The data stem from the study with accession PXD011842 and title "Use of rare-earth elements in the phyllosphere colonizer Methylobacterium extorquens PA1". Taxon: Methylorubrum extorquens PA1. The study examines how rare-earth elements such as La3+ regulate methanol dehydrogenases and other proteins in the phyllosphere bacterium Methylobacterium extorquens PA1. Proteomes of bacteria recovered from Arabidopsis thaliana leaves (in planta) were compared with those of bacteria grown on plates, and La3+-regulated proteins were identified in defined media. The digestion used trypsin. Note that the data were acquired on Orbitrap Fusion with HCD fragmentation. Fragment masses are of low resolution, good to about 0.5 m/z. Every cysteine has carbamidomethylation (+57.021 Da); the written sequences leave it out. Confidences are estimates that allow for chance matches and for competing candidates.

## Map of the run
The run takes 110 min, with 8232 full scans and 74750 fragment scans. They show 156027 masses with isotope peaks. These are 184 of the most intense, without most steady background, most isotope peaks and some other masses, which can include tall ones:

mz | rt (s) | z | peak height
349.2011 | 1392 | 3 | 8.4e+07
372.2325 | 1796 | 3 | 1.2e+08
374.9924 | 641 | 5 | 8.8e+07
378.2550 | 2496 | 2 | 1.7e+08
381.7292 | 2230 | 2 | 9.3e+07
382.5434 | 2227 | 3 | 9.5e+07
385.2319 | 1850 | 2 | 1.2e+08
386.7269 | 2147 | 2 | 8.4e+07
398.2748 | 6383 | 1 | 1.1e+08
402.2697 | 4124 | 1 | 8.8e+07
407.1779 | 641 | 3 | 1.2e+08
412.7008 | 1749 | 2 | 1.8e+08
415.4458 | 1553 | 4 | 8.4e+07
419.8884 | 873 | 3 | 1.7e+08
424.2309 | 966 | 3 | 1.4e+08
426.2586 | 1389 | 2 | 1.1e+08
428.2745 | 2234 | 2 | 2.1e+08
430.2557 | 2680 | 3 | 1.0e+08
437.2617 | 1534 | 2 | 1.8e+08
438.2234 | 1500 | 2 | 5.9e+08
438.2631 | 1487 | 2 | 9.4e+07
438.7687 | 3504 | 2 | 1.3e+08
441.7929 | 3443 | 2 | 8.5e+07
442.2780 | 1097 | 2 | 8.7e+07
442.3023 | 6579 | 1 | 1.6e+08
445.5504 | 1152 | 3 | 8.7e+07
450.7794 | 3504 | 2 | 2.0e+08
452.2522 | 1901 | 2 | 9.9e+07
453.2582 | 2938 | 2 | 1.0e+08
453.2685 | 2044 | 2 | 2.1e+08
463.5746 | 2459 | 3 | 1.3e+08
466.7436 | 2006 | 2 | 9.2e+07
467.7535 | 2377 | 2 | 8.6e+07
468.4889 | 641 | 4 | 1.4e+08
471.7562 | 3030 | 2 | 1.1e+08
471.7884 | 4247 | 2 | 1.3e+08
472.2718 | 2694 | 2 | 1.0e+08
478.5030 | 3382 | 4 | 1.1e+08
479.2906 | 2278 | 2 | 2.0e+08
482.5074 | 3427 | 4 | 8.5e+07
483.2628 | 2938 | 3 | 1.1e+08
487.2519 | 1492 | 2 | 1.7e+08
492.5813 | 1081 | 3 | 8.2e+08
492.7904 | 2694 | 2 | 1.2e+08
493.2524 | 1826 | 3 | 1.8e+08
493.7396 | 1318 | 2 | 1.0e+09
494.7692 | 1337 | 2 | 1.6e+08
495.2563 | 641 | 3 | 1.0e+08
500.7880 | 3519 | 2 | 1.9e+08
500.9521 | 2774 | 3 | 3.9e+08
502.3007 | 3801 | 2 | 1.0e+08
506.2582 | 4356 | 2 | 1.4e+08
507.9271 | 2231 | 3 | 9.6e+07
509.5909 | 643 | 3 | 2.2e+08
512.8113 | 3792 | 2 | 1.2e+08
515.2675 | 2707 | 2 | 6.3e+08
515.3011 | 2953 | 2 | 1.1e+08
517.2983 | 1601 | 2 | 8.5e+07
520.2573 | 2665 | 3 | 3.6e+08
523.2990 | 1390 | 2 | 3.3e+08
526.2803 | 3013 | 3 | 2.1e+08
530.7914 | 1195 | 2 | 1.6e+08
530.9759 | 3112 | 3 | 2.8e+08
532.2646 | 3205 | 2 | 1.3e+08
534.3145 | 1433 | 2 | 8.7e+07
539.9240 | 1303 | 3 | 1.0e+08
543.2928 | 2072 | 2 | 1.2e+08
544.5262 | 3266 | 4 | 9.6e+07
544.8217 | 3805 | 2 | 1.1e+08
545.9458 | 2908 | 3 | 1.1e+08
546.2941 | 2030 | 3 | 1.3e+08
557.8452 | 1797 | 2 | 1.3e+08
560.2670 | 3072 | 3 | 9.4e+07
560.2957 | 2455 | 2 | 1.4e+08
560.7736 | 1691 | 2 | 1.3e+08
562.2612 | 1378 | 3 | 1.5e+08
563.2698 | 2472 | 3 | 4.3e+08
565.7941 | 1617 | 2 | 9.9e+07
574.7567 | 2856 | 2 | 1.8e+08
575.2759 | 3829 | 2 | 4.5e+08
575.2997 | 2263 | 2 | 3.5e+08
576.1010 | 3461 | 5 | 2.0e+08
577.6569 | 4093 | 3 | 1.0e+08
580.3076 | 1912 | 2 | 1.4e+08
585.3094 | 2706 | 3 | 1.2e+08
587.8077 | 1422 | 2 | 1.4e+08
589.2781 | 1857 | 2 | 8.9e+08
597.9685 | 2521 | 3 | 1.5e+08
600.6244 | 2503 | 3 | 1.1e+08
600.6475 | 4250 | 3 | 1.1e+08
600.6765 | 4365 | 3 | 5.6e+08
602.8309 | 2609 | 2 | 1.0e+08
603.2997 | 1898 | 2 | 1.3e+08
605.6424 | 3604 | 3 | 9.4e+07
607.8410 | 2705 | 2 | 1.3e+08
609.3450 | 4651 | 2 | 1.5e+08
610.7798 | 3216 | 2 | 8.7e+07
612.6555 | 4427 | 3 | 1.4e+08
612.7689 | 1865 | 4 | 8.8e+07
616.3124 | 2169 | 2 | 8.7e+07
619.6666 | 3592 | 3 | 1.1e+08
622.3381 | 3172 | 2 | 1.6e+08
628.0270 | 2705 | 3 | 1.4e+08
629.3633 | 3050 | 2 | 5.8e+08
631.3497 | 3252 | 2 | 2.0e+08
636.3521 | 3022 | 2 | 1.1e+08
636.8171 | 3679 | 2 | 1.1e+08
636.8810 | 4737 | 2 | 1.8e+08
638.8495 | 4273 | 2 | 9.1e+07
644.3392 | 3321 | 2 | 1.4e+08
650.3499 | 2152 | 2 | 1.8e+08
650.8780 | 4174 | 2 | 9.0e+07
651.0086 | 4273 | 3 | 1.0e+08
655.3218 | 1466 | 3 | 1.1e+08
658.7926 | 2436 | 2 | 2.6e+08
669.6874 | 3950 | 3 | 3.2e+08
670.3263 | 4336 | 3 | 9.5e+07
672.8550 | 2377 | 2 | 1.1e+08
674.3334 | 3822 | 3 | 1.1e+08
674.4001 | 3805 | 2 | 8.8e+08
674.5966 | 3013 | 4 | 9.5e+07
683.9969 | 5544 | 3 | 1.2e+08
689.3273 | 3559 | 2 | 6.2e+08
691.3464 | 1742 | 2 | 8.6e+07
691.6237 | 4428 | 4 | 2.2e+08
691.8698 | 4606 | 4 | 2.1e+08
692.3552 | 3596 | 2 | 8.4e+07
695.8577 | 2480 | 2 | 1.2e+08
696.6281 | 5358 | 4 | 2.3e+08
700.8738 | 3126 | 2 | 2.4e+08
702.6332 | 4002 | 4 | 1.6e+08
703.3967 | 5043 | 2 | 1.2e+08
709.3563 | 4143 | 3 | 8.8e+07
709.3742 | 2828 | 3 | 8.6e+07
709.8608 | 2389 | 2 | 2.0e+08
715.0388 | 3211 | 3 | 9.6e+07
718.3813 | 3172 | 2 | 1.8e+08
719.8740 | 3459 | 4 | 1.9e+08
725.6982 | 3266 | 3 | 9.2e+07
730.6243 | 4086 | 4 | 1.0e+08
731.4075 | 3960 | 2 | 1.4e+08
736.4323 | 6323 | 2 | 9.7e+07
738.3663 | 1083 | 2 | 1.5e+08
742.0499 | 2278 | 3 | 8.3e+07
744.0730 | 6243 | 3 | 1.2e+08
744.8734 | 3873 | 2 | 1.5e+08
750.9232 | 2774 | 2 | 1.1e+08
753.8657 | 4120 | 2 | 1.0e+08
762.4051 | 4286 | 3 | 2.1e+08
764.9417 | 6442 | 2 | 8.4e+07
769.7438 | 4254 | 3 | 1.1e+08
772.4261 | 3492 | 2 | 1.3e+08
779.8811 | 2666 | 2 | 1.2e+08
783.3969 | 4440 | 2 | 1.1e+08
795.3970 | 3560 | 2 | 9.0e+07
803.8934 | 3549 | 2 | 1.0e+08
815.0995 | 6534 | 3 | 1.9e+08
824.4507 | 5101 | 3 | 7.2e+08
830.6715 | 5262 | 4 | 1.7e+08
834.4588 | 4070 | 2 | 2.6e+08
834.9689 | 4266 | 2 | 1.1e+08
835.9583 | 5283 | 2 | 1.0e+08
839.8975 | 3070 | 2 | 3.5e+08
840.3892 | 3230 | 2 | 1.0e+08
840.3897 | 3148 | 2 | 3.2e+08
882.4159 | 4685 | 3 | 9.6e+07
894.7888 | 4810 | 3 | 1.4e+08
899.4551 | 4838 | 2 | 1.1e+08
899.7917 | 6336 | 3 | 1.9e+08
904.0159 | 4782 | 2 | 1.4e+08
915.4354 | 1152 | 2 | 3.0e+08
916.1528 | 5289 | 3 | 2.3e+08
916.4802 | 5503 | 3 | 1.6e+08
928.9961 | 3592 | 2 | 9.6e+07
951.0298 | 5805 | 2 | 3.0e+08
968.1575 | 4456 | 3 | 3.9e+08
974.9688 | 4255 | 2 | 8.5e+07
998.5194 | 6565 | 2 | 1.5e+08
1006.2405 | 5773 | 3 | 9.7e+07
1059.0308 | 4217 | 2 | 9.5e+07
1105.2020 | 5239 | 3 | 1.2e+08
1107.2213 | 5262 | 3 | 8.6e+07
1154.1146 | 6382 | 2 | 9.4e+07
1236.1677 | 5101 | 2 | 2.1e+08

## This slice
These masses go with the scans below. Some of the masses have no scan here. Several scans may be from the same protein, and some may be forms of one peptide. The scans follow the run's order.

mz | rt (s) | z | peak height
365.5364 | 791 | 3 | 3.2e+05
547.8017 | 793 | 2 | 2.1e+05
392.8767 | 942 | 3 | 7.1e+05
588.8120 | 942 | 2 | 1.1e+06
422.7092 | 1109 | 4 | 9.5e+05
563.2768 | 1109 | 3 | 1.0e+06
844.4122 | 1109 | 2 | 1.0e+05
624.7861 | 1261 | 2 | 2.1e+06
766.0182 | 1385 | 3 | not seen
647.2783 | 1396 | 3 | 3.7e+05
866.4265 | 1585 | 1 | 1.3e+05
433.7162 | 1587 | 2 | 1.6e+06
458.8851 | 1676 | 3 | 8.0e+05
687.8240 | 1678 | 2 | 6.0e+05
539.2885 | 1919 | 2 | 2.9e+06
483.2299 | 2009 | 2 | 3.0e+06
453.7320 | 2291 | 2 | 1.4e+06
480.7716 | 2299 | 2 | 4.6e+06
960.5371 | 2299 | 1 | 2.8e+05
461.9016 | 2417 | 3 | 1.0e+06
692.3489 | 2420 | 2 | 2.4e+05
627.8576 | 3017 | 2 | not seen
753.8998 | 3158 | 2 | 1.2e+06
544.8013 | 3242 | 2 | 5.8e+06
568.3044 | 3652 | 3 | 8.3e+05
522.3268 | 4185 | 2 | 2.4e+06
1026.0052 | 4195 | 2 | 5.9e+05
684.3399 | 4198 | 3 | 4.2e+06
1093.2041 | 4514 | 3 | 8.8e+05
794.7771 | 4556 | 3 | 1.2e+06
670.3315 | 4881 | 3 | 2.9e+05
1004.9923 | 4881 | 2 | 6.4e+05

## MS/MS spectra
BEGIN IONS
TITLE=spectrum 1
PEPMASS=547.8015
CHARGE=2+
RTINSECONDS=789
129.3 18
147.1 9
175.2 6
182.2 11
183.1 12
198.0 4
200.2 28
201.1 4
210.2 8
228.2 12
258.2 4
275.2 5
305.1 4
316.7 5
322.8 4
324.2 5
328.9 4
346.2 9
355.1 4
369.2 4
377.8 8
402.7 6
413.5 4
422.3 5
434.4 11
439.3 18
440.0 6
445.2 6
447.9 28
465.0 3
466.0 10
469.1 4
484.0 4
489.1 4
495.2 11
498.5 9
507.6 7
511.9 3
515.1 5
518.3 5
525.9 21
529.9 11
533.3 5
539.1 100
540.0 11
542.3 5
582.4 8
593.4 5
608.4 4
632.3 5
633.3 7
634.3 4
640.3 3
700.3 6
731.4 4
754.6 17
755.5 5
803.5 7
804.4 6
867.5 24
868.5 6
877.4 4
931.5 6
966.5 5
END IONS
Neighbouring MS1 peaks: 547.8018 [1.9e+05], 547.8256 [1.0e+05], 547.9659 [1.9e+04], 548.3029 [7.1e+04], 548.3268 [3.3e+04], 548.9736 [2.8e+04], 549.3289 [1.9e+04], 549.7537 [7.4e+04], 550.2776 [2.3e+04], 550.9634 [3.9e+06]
Peak identities: precursor-H2O 2+ 539.1; a2 200.2; y8 867.5; y1-H2O 129.3; y7 754.6; b2 228.2; b5-H2O 495.2; y8 2+ 434.4; y1 147.1; y3 346.2; b2-H2O 210.2; y5 582.4; y7 2+ 377.8; b6-NH3 633.3; b8-NH3 803.5; b9-NH3 931.5; y8 M+1 868.5; y2 275.2; b6-H2O 632.3; b3-NH3 324.2; y7 M+1 755.5; b7-H2O 731.4; y2-NH3 258.2; b6-NH3 M+1 634.3
Proposed peptide: QVLGDHVAQK (confident)
From: Alanine--tRNA ligase (alaS, A9W5Y4, Methylorubrum extorquens)

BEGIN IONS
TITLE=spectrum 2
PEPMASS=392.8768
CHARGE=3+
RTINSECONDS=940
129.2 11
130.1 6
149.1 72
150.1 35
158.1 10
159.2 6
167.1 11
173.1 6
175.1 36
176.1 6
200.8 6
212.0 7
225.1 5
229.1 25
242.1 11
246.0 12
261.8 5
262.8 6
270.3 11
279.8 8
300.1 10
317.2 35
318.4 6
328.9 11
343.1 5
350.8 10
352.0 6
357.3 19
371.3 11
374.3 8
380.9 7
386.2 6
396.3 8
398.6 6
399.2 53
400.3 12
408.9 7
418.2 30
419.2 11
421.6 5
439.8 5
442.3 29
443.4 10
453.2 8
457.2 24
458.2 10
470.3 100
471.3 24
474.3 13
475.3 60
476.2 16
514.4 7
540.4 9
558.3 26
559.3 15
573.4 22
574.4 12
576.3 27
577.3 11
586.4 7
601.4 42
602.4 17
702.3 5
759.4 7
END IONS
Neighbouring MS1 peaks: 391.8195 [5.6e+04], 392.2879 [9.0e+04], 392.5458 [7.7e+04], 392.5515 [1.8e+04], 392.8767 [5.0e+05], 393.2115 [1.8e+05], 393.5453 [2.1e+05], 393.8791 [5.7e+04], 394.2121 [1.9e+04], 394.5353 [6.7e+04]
Peak identities: b4 470.3; y5 475.3; b3 399.2; b5 601.4; y1 175.1; y3 317.2; y4 418.2; y6 576.3; y6-H2O 558.3; y2-NH3 or y5-H2O 2+ 229.1; b4 M+1 471.3; b9-H2O 2+ or y5-H2O 457.2; b5 M+1 602.4; y5 M+1 476.2; y2 246.0; b3 M+1 400.3; y4 M+1 419.2; a2 242.1; b7-H2O 2+ or a3 371.3; y6 M+1 577.3; b4-NH3 453.2; b7 759.4; b6 702.3
Proposed peptide: RIEAMTGTAAR (confident)
From: Alanine--tRNA ligase (alaS, A9W5Y4, Methylorubrum extorquens)

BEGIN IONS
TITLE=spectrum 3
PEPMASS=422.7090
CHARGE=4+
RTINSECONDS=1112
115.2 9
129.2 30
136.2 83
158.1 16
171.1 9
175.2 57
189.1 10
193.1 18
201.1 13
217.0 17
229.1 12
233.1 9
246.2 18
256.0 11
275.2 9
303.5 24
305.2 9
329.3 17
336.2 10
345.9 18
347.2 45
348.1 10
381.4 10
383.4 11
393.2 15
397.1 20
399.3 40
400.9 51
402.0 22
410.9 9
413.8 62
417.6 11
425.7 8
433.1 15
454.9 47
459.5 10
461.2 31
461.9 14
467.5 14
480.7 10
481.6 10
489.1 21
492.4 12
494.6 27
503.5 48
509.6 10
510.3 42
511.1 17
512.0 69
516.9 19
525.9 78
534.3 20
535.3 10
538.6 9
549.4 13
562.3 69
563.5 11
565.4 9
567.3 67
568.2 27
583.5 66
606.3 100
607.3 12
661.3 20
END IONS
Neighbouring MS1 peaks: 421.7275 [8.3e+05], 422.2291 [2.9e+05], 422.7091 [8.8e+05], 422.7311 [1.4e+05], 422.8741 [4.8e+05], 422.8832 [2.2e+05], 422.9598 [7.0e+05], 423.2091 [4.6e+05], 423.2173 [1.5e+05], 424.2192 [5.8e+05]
Peak identities: Y immonium 136.2; y10 2+ 562.3; b10 2+ 512.0; y5 567.3; y1 175.2; b9 2+ 454.9; y3 347.2; y4 510.3; y5 M+1 568.2; y2 246.2; y4 M+1 511.1
Proposed peptide: AGGKHNDLDNVGYTAR (confident)
From: Alanine--tRNA ligase (alaS, A9W5Y4, Methylorubrum extorquens)

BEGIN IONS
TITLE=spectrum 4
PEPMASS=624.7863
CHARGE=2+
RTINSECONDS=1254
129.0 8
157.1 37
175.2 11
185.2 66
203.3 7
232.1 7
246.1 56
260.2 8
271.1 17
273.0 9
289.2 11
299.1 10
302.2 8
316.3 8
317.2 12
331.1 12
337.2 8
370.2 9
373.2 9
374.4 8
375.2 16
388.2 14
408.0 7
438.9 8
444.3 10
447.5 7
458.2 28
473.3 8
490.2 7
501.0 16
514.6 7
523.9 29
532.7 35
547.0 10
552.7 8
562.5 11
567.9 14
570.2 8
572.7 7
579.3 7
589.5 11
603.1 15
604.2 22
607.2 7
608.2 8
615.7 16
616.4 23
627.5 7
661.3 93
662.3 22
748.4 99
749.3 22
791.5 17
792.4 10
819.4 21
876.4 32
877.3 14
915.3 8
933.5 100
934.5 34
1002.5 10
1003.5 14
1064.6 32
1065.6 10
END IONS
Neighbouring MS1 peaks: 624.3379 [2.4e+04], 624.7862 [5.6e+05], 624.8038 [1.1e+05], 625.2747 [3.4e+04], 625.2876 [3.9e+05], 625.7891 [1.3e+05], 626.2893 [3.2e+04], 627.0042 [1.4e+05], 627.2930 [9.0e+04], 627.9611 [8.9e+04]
Peak identities: y11 933.5; y8 748.4; y7 661.3; b2 185.2; y2 246.1; a2 157.1; y12 2+ 532.7; y11 M+1 934.5; y10 876.4; y12 1064.6; y6 604.2; y8 M+1 749.3; y7 M+1 662.3; y9 819.4; y3 375.2; precursor-H2O 2+ 615.7; b12 1003.5; y10 M+1 877.3; y7 2+ 331.1; y1 175.2; y12 M+1 1065.6; b4 373.2; b3 316.3; y10 2+ 438.9; a6 473.3; b7-H2O 570.2; y4 490.2
Proposed peptide: IAMGGASGGGDEAR (confident)
From: Alanine--tRNA ligase (alaS, A9W5Y4, Methylorubrum extorquens)

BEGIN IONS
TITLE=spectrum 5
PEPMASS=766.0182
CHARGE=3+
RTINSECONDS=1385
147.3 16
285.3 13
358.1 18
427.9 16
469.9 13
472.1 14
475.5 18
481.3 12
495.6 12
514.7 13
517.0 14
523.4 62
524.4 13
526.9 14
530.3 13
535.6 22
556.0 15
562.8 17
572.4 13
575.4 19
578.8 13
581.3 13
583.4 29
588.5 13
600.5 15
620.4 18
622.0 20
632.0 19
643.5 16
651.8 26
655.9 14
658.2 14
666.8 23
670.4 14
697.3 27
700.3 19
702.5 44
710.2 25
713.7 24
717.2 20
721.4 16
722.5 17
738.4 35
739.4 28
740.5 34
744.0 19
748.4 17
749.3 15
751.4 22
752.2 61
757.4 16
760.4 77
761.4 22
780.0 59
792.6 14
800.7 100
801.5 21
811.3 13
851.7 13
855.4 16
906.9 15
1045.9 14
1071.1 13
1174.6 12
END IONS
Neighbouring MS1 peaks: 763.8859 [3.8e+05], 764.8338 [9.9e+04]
Peak identities: y15 2+ 800.7; precursor-H2O 3+ 760.4; b14 2+ 780.0; y7 738.4; b6 697.3; y10 2+ 562.8; b13 2+ 722.5; b8 855.4; y13 2+ or y7-NH3 721.4; y12 2+ or b12-H2O 2+ 655.9
Proposed peptide: TVRQPDGTMGERDDGYTAGNR (probable)
From: SIMPL domain-containing protein (TK0001_0020, A0A2N9AHF1, Methylorubrum extorquens)

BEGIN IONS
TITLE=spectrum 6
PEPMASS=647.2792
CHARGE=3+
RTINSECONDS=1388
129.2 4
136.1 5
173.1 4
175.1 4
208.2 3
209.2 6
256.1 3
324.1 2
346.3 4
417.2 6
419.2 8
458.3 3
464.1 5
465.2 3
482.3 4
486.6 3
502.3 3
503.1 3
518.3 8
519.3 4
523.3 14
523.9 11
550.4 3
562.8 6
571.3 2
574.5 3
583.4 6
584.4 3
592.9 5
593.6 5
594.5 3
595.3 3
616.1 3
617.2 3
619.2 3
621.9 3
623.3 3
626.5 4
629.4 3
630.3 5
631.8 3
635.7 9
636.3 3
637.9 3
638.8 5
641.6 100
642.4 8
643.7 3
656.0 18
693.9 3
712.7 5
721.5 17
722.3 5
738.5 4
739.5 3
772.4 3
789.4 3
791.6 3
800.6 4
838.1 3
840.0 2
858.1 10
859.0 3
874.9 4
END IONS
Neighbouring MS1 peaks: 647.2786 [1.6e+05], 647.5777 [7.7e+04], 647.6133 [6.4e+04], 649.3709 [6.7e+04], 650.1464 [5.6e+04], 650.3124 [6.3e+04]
Peak identities: precursor-H2O 3+ 641.6; y12 2+ 656.0; y13 2+ or y7-NH3 721.5; y16 2+ 858.1; y5 518.3; y10 2+ 562.8; y4 417.2; Y immonium 136.1; y7 738.5; y5 M+1 519.3; y3 346.3; y1 175.1
Proposed peptide: QPDGTMGERDDGYTAGNR (confident)
From: SIMPL domain-containing protein (TK0001_0020, A0A2N9AHF1, Methylorubrum extorquens)

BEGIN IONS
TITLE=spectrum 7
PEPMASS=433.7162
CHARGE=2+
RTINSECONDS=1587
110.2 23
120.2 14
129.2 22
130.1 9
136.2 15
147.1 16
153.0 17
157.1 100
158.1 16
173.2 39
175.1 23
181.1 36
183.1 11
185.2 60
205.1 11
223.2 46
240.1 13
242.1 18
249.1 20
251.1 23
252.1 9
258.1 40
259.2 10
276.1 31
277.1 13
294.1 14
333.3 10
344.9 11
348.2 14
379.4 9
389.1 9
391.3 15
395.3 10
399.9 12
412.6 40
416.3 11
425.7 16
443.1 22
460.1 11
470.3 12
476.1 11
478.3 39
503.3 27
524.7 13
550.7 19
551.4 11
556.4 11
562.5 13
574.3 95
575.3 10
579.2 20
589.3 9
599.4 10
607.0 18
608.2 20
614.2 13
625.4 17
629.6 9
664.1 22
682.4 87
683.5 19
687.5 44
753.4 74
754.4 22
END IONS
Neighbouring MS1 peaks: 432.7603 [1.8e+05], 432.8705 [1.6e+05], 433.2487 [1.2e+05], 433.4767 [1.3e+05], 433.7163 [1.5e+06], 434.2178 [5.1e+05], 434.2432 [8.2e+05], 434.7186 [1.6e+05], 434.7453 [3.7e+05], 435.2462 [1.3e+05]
Peak identities: a2 157.1; y6 682.4; y7 753.4; b2 185.2; y4 478.3; y2 276.1; y7 M+1 754.4; y1-H2O 129.2; y6 M+1 683.5; b3 242.1; y5 625.4; y1 147.1; y3 391.3; F immonium 120.2; b5 476.1
Proposed peptide: IAGFSDEK (confident)
From: Alanine--tRNA ligase (alaS, A9W5Y4, Methylorubrum extorquens)

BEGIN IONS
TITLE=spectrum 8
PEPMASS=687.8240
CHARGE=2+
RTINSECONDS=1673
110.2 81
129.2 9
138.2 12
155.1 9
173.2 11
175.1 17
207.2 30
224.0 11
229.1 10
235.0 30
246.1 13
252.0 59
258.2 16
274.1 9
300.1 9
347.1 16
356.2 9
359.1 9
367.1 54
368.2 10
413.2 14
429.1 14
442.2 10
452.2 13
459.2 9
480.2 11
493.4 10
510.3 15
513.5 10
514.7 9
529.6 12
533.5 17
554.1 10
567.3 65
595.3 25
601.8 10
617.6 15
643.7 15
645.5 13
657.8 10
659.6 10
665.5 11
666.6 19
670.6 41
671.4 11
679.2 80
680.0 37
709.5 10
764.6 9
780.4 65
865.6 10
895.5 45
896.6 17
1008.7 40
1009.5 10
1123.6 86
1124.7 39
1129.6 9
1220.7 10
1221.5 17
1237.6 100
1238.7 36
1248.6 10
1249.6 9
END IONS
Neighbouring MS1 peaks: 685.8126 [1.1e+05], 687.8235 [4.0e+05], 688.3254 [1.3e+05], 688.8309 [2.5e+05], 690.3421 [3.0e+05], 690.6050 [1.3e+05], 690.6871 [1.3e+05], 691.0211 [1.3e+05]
Against scan 3, this peptide measures about 313.17 Da lighter. Recurring here: scan 3's y1, y2, y3, y4 and y5.
Peak identities: y11 1237.6; y10 1123.6; precursor-H2O 2+ 679.2; y5 567.3; y7 780.4; b2 252.0; b3 367.1; y8 895.5; y9 1008.7; y10 M+1 1124.7; y11 M+1 1238.7; b2-NH3 235.0; b5 595.3; y6 666.6; y8 M+1 896.6; y1 175.1; y3 347.1; y4 510.3; y2 246.1; a4 452.2; b4 480.2; a2 224.0; b3 M+1 368.2; y11-NH3 1220.7; b6 709.5; y2-NH3 229.1; y9 M+1 1009.5; b10 1129.6
Proposed peptide: HNDLDNVGYTAR (confident)
From: Alanine--tRNA ligase (alaS, A9W5Y4, Methylorubrum extorquens)

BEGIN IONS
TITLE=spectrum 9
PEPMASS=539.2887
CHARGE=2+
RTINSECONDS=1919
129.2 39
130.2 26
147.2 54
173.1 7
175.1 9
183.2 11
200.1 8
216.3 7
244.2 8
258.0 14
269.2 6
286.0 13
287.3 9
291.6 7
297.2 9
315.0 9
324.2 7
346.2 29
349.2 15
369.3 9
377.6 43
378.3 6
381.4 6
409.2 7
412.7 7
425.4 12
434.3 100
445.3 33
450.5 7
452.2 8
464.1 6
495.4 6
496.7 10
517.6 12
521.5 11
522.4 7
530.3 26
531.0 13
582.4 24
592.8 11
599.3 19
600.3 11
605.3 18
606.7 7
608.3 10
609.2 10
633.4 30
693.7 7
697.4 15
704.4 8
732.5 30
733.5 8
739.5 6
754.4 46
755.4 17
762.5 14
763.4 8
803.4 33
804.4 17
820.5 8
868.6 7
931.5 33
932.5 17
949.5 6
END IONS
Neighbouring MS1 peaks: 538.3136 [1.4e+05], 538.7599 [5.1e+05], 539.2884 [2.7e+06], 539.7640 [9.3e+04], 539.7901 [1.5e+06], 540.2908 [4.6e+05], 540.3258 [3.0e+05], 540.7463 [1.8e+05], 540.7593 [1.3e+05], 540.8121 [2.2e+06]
Against scan 1, the neutral mass is about 17.03 Da lighter. The peaks in common include scan 1's y1, y3, y5, y7, y7 2+ and y8 2+.
Peak identities: y8 2+ 434.3; y1 147.2; y7 754.4; y7 2+ 377.6; y1-H2O 129.2; b9 931.5; y4 445.3; b8 803.4; b6 633.4; b7 732.5; y3 346.2; precursor-H2O 2+ 530.3; y5 582.4; a6 605.3; b9 M+1 932.5; b8 M+1 804.4; y7 M+1 755.4; y6 697.4; y6 2+ 349.2; a2 183.2; a7 704.4; b7 M+1 733.5; y5 2+ 291.6; b3 324.2; y9-NH3 949.5; b4 381.4
Proposed peptide: (pyro)-QVLGDHVAQK (confident)
From: Alanine--tRNA ligase (alaS, A9W5Y4, Methylorubrum extorquens)

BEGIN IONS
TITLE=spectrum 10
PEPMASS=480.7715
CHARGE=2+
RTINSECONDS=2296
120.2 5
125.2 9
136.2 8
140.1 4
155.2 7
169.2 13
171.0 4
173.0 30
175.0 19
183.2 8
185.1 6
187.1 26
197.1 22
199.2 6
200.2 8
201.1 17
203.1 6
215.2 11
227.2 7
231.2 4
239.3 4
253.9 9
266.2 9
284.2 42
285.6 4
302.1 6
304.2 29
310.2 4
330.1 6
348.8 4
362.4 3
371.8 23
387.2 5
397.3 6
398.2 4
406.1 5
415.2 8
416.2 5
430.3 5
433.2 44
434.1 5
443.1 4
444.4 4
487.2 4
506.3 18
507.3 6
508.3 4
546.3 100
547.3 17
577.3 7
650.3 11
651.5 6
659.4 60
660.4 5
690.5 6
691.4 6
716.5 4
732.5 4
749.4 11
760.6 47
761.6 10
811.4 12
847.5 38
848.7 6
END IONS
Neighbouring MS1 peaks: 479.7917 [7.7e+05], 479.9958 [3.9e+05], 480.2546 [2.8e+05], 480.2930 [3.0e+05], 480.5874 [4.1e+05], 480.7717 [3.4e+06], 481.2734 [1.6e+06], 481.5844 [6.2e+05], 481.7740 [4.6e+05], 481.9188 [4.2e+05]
Peak identities: y4 546.3; y5 659.4; y6 760.6; y3 433.2; b3-H2O 284.2; y7 847.5; a2 173.0; y2 304.2; y6-H2O 2+ 371.8; y1 175.0; b2 201.1; y4 M+1 547.3; y6 M+1 761.6; b2-H2O 183.2; b4-H2O 397.3; y7 M+1 848.7; b3 302.1; a4 387.2; y5 M+1 660.4; y3 M+1 434.1
Proposed peptide: LSTLIEER (confident)
From: Alanine--tRNA ligase (alaS, A9W5Y4, Methylorubrum extorquens)

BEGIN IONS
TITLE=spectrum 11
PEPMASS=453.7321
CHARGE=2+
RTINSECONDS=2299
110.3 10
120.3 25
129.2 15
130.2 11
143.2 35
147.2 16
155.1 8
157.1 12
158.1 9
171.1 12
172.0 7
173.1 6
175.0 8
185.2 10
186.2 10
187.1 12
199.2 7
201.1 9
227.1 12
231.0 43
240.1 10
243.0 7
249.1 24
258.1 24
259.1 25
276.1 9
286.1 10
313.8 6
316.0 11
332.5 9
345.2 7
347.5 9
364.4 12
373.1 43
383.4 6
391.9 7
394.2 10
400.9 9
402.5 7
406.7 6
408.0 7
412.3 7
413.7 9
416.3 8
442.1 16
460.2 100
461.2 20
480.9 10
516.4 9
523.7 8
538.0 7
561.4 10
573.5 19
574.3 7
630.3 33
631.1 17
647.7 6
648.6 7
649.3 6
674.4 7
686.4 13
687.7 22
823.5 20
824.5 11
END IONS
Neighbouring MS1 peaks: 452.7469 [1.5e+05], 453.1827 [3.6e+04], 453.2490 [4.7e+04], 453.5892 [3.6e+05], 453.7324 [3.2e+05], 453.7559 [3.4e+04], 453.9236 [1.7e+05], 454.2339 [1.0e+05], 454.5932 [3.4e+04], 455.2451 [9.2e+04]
Peak identities: y4 460.2; y3 373.1; y4 2+ 231.0; y6 630.3; b2-H2O or y2-NH3 259.1; a2 249.1; y2-H2O 258.1; y4 M+1 461.2; y1 147.2; b3-H2O 316.0; b5-H2O 516.4; y2 276.1
Proposed peptide: EFGLSPEK (confident)
From: Alanine--tRNA ligase (alaS, A9W5Y4, Methylorubrum extorquens)

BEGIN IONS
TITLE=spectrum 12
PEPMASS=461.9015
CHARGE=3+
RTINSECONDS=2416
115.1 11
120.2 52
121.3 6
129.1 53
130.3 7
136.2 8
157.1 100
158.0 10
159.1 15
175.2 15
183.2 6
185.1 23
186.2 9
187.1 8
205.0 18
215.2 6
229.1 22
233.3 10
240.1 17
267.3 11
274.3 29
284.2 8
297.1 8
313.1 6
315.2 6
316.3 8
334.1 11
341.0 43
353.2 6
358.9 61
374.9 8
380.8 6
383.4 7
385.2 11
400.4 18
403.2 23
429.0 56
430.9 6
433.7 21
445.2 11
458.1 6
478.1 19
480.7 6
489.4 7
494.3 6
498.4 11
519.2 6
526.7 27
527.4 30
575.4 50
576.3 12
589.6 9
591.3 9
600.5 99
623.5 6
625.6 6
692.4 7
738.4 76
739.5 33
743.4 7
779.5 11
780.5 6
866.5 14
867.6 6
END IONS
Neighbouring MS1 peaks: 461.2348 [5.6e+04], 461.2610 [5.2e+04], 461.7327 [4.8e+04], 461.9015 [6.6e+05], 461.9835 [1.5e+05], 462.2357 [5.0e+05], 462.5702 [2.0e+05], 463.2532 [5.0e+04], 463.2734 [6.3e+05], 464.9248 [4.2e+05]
Peak identities: a2 or y1-H2O 157.1; y10 2+ 600.5; y6 738.4; F immonium 120.2; y5 575.4; y6 M+1 739.5; y2 274.3; y9 2+ 526.7; y3 403.2; b2 185.1; y7 2+ or b8 2+ 433.7; y1 175.2; y7 or b8 866.5; y5 M+1 576.3; y8 2+ 498.4; y3-H2O 385.2; Y immonium 136.2; y8-H2O 2+ 489.4
Proposed peptide: ALFGEKYGDEVR (confident)
From: Alanine--tRNA ligase (alaS, A9W5Y4, Methylorubrum extorquens)

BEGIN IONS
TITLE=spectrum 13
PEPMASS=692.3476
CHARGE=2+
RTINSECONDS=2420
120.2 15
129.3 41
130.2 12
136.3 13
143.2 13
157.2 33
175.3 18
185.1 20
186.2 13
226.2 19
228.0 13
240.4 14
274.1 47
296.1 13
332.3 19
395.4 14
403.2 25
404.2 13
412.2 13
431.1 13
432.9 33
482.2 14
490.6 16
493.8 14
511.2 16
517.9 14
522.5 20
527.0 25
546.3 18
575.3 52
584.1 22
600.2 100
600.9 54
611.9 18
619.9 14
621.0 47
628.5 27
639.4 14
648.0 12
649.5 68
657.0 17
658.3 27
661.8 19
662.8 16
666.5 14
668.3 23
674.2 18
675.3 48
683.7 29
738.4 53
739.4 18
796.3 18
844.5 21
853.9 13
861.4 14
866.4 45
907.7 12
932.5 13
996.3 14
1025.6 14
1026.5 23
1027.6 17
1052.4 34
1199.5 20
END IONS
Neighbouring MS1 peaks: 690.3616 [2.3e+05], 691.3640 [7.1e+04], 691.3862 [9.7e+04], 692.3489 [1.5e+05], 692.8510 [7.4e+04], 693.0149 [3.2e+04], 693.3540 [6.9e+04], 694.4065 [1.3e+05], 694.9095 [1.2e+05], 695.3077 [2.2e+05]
Same neutral mass as scan 12, in a different charge state and at about the same time. Recurring here: that scan's b2, y2, y3, y5, y6, y9 2+ and y10 2+.
Peak identities: y10 2+ 600.2; y6 738.4; y5 575.3; y2 274.1; y7 866.4; y9 1052.4; a2 157.2; y9 2+ 527.0; y3 403.2; b2 185.1; y10 1199.5; b3 332.3; y6 M+1 739.4; y11 2+ 657.0; F immonium 120.2
Proposed peptide: ALFGEKYGDEVR (confident)
From: Alanine--tRNA ligase (alaS, A9W5Y4, Methylorubrum extorquens)

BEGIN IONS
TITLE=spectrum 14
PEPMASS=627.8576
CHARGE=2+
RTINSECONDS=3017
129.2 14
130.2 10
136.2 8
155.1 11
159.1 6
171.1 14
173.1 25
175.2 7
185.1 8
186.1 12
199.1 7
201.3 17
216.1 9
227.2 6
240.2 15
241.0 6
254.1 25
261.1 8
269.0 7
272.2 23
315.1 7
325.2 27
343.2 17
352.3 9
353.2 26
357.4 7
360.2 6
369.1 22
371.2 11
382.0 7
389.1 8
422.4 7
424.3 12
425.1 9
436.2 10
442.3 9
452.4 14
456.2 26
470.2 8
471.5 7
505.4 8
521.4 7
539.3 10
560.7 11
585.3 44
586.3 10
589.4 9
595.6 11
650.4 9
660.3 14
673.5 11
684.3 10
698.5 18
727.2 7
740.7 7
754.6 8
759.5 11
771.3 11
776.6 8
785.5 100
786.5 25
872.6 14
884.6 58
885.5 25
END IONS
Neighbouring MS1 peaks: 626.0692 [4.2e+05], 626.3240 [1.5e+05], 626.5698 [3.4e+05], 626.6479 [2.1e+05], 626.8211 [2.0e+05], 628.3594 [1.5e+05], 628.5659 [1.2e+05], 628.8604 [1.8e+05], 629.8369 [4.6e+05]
Peak identities: y7 785.5; y8 884.6; y5 585.3; y4 456.2; b4-H2O 353.2; y7 M+1 786.5; y8 M+1 885.5; y2 or b3 272.2; y6 698.5; b2 171.1; b5-H2O 452.4; b4 371.2; y5 M+1 586.3; b6-H2O 539.3; a5 442.3; y1 175.2
Proposed peptide: LGTVVSIESPPR (confident)
From: SIMPL domain-containing protein (TK0001_0020, A0A2N9AHF1, Methylorubrum extorquens)

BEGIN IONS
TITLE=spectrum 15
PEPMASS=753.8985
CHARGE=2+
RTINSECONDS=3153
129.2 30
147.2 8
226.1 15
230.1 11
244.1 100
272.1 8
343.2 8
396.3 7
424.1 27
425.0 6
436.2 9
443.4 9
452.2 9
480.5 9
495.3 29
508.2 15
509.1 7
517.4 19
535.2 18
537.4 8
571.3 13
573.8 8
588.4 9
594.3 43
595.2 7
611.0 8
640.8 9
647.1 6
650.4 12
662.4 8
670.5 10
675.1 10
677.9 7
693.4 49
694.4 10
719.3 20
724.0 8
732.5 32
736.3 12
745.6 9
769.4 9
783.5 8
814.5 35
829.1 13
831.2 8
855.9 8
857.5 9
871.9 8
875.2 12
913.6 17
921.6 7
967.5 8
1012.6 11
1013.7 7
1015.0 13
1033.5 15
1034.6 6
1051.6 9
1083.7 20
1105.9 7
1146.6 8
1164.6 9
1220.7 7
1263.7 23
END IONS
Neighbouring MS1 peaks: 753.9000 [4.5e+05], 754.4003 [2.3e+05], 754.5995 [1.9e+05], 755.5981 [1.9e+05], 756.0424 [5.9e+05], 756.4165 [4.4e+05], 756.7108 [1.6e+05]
Peak identities: y2 244.1; b7 693.4; b6 594.3; y8 814.5; y1-H2O 129.2; b5 495.3; b4 424.1; b13 1263.7; y11 1083.7; y9 913.6; y2-H2O 226.1; b11-H2O 1033.5; y10 1012.6; b2 230.1; y14 2+ 675.1; b7 M+1 694.4; b11 1051.6; b12 1164.6; y3 343.2; y12 2+ 611.0; y1 147.2; b12-H2O 1146.6; b6 M+1 595.2; y12 1220.7; y10 M+1 1013.7; b11-H2O M+1 1034.6; b4 M+1 425.0
Proposed peptide: (carb)-DAGHAVVPSSSLVPK (likely)
From: Alanine--tRNA ligase (alaS, A9W5Y4, Methylorubrum extorquens), if the peptide is right

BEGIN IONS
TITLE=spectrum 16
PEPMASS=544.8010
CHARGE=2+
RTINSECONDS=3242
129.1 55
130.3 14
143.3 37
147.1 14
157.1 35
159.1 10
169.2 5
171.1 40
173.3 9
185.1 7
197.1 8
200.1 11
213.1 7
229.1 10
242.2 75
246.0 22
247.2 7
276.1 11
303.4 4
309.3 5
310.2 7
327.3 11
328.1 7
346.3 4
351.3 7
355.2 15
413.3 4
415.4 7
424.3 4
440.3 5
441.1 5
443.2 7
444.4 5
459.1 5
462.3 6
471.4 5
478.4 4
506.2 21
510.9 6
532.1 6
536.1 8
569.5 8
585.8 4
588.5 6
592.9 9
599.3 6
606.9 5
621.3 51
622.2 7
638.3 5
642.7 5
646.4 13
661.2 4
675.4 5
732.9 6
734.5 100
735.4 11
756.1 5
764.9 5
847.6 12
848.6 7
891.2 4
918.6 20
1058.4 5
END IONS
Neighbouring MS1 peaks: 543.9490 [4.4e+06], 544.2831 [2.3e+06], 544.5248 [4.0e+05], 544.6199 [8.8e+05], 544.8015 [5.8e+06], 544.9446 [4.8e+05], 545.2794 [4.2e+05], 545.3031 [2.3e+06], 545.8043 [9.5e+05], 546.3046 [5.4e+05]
Peak identities: y6 734.5; b3 242.2; y5 621.3; b2 171.1; a2 143.3; y1-H2O 157.1; y4 506.2; y8 918.6; b4 355.2; y7 847.6; a4 327.3; y6 M+1 735.4; y2 276.1; precursor-H2O 2+ 536.1; y5 M+1 622.2; y7 M+1 848.6; y7 2+ 424.3
Proposed peptide: GLAILDTETR (confident)
From: Alanine--tRNA ligase (alaS, A9W5Y4, Methylorubrum extorquens)

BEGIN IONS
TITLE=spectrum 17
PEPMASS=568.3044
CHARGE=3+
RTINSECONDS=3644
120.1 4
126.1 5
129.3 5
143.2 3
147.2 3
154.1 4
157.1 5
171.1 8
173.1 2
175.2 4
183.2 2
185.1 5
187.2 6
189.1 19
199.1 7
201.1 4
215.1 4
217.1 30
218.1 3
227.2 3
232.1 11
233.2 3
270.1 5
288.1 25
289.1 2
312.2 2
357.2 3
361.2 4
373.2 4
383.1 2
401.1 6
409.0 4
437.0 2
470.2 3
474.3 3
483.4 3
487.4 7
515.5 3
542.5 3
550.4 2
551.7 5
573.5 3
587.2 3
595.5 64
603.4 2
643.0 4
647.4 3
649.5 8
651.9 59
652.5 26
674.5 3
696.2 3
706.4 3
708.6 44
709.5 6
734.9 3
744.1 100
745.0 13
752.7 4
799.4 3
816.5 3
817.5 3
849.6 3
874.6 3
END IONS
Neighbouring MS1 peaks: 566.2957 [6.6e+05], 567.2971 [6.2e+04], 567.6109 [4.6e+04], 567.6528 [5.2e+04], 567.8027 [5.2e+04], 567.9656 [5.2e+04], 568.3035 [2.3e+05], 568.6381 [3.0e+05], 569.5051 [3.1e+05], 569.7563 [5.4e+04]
Peak identities: y13 2+ 744.1; y10 2+ 595.5; y11 2+ 651.9; y12 2+ 708.6; b2 217.1; b3 288.1; a2 189.1; y2 232.1; b4 401.1; b3-H2O 270.1; y3 361.2; y1 175.2; b4-H2O 383.1; y5 603.4
Proposed peptide: SEALISETLRLEEGR (confident)
From: Alanine--tRNA ligase (alaS, A9W5Y4, Methylorubrum extorquens)

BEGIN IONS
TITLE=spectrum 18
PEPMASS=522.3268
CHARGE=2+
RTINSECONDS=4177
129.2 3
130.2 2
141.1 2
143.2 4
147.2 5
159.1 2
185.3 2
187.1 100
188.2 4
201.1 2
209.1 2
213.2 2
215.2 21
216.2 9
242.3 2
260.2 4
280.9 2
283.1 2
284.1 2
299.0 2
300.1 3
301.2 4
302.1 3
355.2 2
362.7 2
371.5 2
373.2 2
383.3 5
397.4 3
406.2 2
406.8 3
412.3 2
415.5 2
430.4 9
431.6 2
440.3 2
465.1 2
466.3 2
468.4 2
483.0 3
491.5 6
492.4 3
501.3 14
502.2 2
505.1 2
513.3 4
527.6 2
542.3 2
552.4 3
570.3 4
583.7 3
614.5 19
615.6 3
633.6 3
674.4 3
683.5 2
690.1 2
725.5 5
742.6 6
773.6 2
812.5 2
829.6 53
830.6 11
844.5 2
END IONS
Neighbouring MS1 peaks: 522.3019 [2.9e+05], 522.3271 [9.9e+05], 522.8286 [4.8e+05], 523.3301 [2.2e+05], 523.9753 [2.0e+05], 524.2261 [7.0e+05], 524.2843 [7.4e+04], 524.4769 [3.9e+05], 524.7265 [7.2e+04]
Peak identities: a2 187.1; y8 829.6; b2 215.2; y6 or b6 614.5; y5 501.3; y8 M+1 830.6; y4 or b4 430.4; y7 742.6; y7-NH3 725.5; y1 147.2; y2 260.2; y1-H2O 129.2; y2-H2O 242.3; y5 M+1 502.2; b3-H2O 284.1
Proposed peptide: TLSQLAGLLK (confident)
From: Alanine--tRNA ligase (alaS, A9W5Y4, Methylorubrum extorquens)

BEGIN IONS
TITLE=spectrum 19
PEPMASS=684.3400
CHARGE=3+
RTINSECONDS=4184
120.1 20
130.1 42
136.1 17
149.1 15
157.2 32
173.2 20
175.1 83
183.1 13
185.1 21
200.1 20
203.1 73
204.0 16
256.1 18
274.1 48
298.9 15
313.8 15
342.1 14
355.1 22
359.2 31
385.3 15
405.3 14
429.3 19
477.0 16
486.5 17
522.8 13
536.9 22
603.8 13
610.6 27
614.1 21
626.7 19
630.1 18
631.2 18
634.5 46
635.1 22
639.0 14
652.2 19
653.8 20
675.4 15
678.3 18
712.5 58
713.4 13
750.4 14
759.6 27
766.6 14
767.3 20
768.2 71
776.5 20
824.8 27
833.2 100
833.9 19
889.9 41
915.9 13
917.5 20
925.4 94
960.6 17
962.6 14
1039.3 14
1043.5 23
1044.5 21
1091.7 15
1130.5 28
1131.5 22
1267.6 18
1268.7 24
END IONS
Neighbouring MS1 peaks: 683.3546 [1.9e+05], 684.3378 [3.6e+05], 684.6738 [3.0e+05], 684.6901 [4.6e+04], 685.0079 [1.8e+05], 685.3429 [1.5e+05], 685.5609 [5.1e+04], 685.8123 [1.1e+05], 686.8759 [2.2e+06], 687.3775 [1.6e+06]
Peak identities: y14 2+ 833.2; y16 2+ 925.4; y1 175.1; b2 203.1; y12 2+ 712.5; b3 274.1; y10 2+ 634.5; y15 2+ 889.9; y1-H2O 157.2; y9 1130.5; y8 1043.5; y9 M+1 1131.5; y13 2+ 776.5; y13-H2O 2+ or b8-NH3 767.3; F immonium 120.1; precursor-H2O 3+ 678.3; y10 or b12-H2O 1267.6; b3-H2O 256.1; y17 2+ 960.6; Y immonium 136.1
Proposed peptide: MAAILQGVHSNYDTDLFR (confident)
From: Alanine--tRNA ligase (alaS, A9W5Y4, Methylorubrum extorquens)

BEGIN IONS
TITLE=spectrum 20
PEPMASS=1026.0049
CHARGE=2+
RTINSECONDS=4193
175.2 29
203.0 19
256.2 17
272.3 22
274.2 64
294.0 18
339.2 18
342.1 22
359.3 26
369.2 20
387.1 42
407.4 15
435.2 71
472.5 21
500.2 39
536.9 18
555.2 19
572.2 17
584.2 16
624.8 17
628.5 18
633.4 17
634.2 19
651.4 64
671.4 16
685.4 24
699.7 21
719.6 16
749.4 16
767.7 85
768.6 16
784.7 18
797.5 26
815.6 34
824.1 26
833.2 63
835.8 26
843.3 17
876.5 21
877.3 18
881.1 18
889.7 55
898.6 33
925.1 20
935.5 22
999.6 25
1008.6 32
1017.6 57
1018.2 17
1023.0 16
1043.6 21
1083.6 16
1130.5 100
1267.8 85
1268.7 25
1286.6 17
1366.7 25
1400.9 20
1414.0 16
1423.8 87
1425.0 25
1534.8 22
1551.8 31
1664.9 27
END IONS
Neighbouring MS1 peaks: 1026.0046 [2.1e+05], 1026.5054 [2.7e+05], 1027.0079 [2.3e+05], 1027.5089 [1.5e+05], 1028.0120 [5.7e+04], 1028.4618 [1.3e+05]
Same neutral mass as scan 19, in a different charge state and at about the same time. The peaks in common include that scan's b2, b3, y8, y9, y14 2+, y15 2+ and y16 2+.
Peak identities: y9 1130.5; y12 1423.8; y10 1267.8; y3 435.2; b3 274.2; y5 651.4; y14 2+ 833.2; y15 2+ 889.7; b4 387.1; b5 500.2; b10 1008.6; y13 1551.8; y1 or a2 175.2; y14 1664.9; a4 359.3; y14-H2O 2+ 824.1; y11 1366.7; b7 685.4; y13-NH3 1534.8; y8 1043.6; b4-H2O 369.2; y16 2+ 925.1; b13 1400.9; b2 203.0; b6 628.5; b3-H2O 256.2; y5-H2O 633.4; y6-NH3 749.4
Proposed peptide: MAAILQGVHSNYDTDLFR (confident)
From: Alanine--tRNA ligase (alaS, A9W5Y4, Methylorubrum extorquens)

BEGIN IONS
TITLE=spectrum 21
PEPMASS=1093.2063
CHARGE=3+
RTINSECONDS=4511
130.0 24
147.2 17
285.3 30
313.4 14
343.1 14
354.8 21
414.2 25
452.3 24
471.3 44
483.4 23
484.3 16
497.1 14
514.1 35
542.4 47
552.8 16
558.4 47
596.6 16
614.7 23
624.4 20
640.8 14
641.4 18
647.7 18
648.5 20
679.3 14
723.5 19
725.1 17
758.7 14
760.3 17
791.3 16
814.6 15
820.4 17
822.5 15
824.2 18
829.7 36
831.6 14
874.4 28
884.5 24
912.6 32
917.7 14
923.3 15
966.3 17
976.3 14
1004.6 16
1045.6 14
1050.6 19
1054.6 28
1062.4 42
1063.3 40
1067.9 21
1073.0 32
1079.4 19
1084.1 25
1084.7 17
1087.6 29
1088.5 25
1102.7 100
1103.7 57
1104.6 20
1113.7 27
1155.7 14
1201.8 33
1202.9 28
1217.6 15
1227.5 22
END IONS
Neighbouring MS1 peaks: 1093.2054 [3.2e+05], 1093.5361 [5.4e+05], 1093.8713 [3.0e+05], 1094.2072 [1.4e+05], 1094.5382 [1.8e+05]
Peak identities: y12 1102.7; y12 M+1 1103.7; y6 558.4; b6 542.4; y5 471.3; y22 2+ 1062.4; y9 829.7; y13 1201.8; y10-H2O 912.6; precursor-H2O 3+ 1087.6; y13 M+1 1202.9; y4 414.2; b7-NH3 624.4; b8-NH3 723.5; b7 641.4; y1 147.2; y12-H2O 1084.7; y11 1045.6
Proposed peptide: AGENGIVVANQTPFYGESGGQVGDTGTISGPGLK (probable)
From: Alanine--tRNA ligase (alaS, A9W5Y4, Methylorubrum extorquens)

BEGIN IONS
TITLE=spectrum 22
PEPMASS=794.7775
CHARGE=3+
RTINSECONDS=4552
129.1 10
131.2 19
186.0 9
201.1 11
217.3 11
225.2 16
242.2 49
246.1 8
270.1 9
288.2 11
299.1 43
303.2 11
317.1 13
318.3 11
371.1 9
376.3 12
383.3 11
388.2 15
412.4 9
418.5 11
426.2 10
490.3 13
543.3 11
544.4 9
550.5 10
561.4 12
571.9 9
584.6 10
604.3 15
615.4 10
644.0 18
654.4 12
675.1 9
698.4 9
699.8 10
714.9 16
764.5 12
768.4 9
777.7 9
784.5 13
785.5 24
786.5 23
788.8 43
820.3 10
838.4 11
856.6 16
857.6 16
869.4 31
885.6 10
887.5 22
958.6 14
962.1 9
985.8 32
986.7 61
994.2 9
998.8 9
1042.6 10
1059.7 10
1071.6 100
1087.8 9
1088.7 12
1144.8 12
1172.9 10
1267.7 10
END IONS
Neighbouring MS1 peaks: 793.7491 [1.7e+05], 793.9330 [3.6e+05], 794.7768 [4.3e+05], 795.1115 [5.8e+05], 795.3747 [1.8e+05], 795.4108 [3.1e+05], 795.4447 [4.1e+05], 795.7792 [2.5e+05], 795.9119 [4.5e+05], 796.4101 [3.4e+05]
Peak identities: y22 2+ 1071.6; b2 242.2; precursor-H2O 3+ 788.8; b3 299.1; y20 2+ or y10 985.8; y18 2+ 869.4; y8 785.5; y9 856.6; b2-NH3 225.2; y4 388.2; y3 317.1; y1-H2O 129.1; b14 2+ 699.8; y21 2+ 1042.6; y6 615.4; b4 412.4; y8-NH3 768.4; y2 246.1
Proposed peptide: IQGISFGLRDPAAAEAAVQVAAVK (confident)
From: SIMPL domain-containing protein (TK0001_0020, A0A2N9AHF1, Methylorubrum extorquens)

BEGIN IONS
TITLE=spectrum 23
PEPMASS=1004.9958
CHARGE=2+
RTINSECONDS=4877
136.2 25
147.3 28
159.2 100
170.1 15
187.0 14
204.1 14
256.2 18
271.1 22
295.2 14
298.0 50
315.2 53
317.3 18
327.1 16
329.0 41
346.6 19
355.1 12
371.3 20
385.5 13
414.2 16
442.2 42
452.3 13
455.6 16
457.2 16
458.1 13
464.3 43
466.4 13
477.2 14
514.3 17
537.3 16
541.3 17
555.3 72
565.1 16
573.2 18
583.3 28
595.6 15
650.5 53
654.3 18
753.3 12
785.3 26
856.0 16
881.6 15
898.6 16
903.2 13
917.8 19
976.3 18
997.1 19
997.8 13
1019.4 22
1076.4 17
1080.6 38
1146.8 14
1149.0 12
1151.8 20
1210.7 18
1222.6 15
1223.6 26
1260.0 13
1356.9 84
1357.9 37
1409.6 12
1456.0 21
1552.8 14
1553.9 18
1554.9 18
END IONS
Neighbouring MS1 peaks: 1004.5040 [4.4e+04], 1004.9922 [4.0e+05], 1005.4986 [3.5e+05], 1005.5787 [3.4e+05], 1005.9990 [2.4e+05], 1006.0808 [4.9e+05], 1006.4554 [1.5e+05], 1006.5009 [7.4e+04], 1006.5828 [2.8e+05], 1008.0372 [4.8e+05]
Peak identities: W immonium 159.2; y5 650.5; y4 464.3; b3 329.0; y9 1080.6; y1 147.3; b6-H2O 583.3; y10 1151.8; y3 317.3; b5 514.3; b4 457.2; y11 1222.6; y15 1552.8
Proposed peptide: AAWQGSGEAATETVWFGIK (confident)
From: Alanine--tRNA ligase (alaS, A9W5Y4, Methylorubrum extorquens)

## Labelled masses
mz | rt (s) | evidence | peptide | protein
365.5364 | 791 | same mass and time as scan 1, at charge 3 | QVLGDHVAQK | alaS
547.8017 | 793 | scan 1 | QVLGDHVAQK | alaS
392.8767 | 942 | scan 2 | RIEAMTGTAAR | alaS
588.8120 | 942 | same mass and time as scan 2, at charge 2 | RIEAMTGTAAR | alaS
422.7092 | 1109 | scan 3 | AGGKHNDLDNVGYTAR | alaS
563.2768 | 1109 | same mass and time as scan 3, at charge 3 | AGGKHNDLDNVGYTAR | alaS
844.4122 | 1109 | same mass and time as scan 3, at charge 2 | AGGKHNDLDNVGYTAR | alaS
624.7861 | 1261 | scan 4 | IAMGGASGGGDEAR | alaS
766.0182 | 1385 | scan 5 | TVRQPDGTMGERDDGYTAGNR | SIMPL domain-containing protein (A0A2N9AHF1)
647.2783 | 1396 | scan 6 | QPDGTMGERDDGYTAGNR | SIMPL domain-containing protein (A0A2N9AHF1)
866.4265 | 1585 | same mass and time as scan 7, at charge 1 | IAGFSDEK | alaS
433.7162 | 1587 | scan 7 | IAGFSDEK | alaS
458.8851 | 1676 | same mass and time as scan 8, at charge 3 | HNDLDNVGYTAR | alaS
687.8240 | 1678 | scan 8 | HNDLDNVGYTAR | alaS
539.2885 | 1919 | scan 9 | (pyro)-QVLGDHVAQK | alaS
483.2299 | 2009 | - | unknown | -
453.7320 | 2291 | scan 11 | EFGLSPEK | alaS
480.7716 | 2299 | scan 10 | LSTLIEER | alaS
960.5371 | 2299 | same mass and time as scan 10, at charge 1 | LSTLIEER | alaS
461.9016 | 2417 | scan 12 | ALFGEKYGDEVR | alaS
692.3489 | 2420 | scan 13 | ALFGEKYGDEVR | alaS
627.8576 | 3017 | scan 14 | LGTVVSIESPPR | SIMPL domain-containing protein (A0A2N9AHF1)
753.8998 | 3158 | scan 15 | (carb)-DAGHAVVPSSSLVPK (uncertain) | alaS, if the peptide is right
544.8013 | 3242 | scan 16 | GLAILDTETR | alaS
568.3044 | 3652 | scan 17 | SEALISETLRLEEGR | alaS
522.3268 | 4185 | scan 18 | TLSQLAGLLK | alaS
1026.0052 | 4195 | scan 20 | MAAILQGVHSNYDTDLFR | alaS
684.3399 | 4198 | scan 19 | MAAILQGVHSNYDTDLFR | alaS
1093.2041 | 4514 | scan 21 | AGENGIVVANQTPFYGESGGQVGDTGTISGPGLK | alaS
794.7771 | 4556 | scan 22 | IQGISFGLRDPAAAEAAVQVAAVK | SIMPL domain-containing protein (A0A2N9AHF1)
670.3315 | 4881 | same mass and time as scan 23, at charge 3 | AAWQGSGEAATETVWFGIK | alaS
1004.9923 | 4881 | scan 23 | AAWQGSGEAATETVWFGIK | alaS

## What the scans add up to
- Scans 1, 2, 3, 4, 7, 8, 9, 10, 11, 12, 13, 16, 17, 18, 19, 20, 21 and 23: 15 peptides of Alanine--tRNA ligase (alaS, A9W5Y4, Methylorubrum extorquens). These scans cover residues 70-85, 117-124, 143-150, 234-251, 344-358, 366-375, 431-449, 484-517, 576-585, 643-654, 709-719, 728-737, 747-754 and 768-781 of its 891 residues. Scan 15 may belong here too.
- Scans 5, 6, 14 and 22: 4 peptides of SIMPL domain-containing protein (TK0001_0020, A0A2N9AHF1, Methylorubrum extorquens). These scans cover residues 98-118, 144-167 and 184-195 of its 240 residues.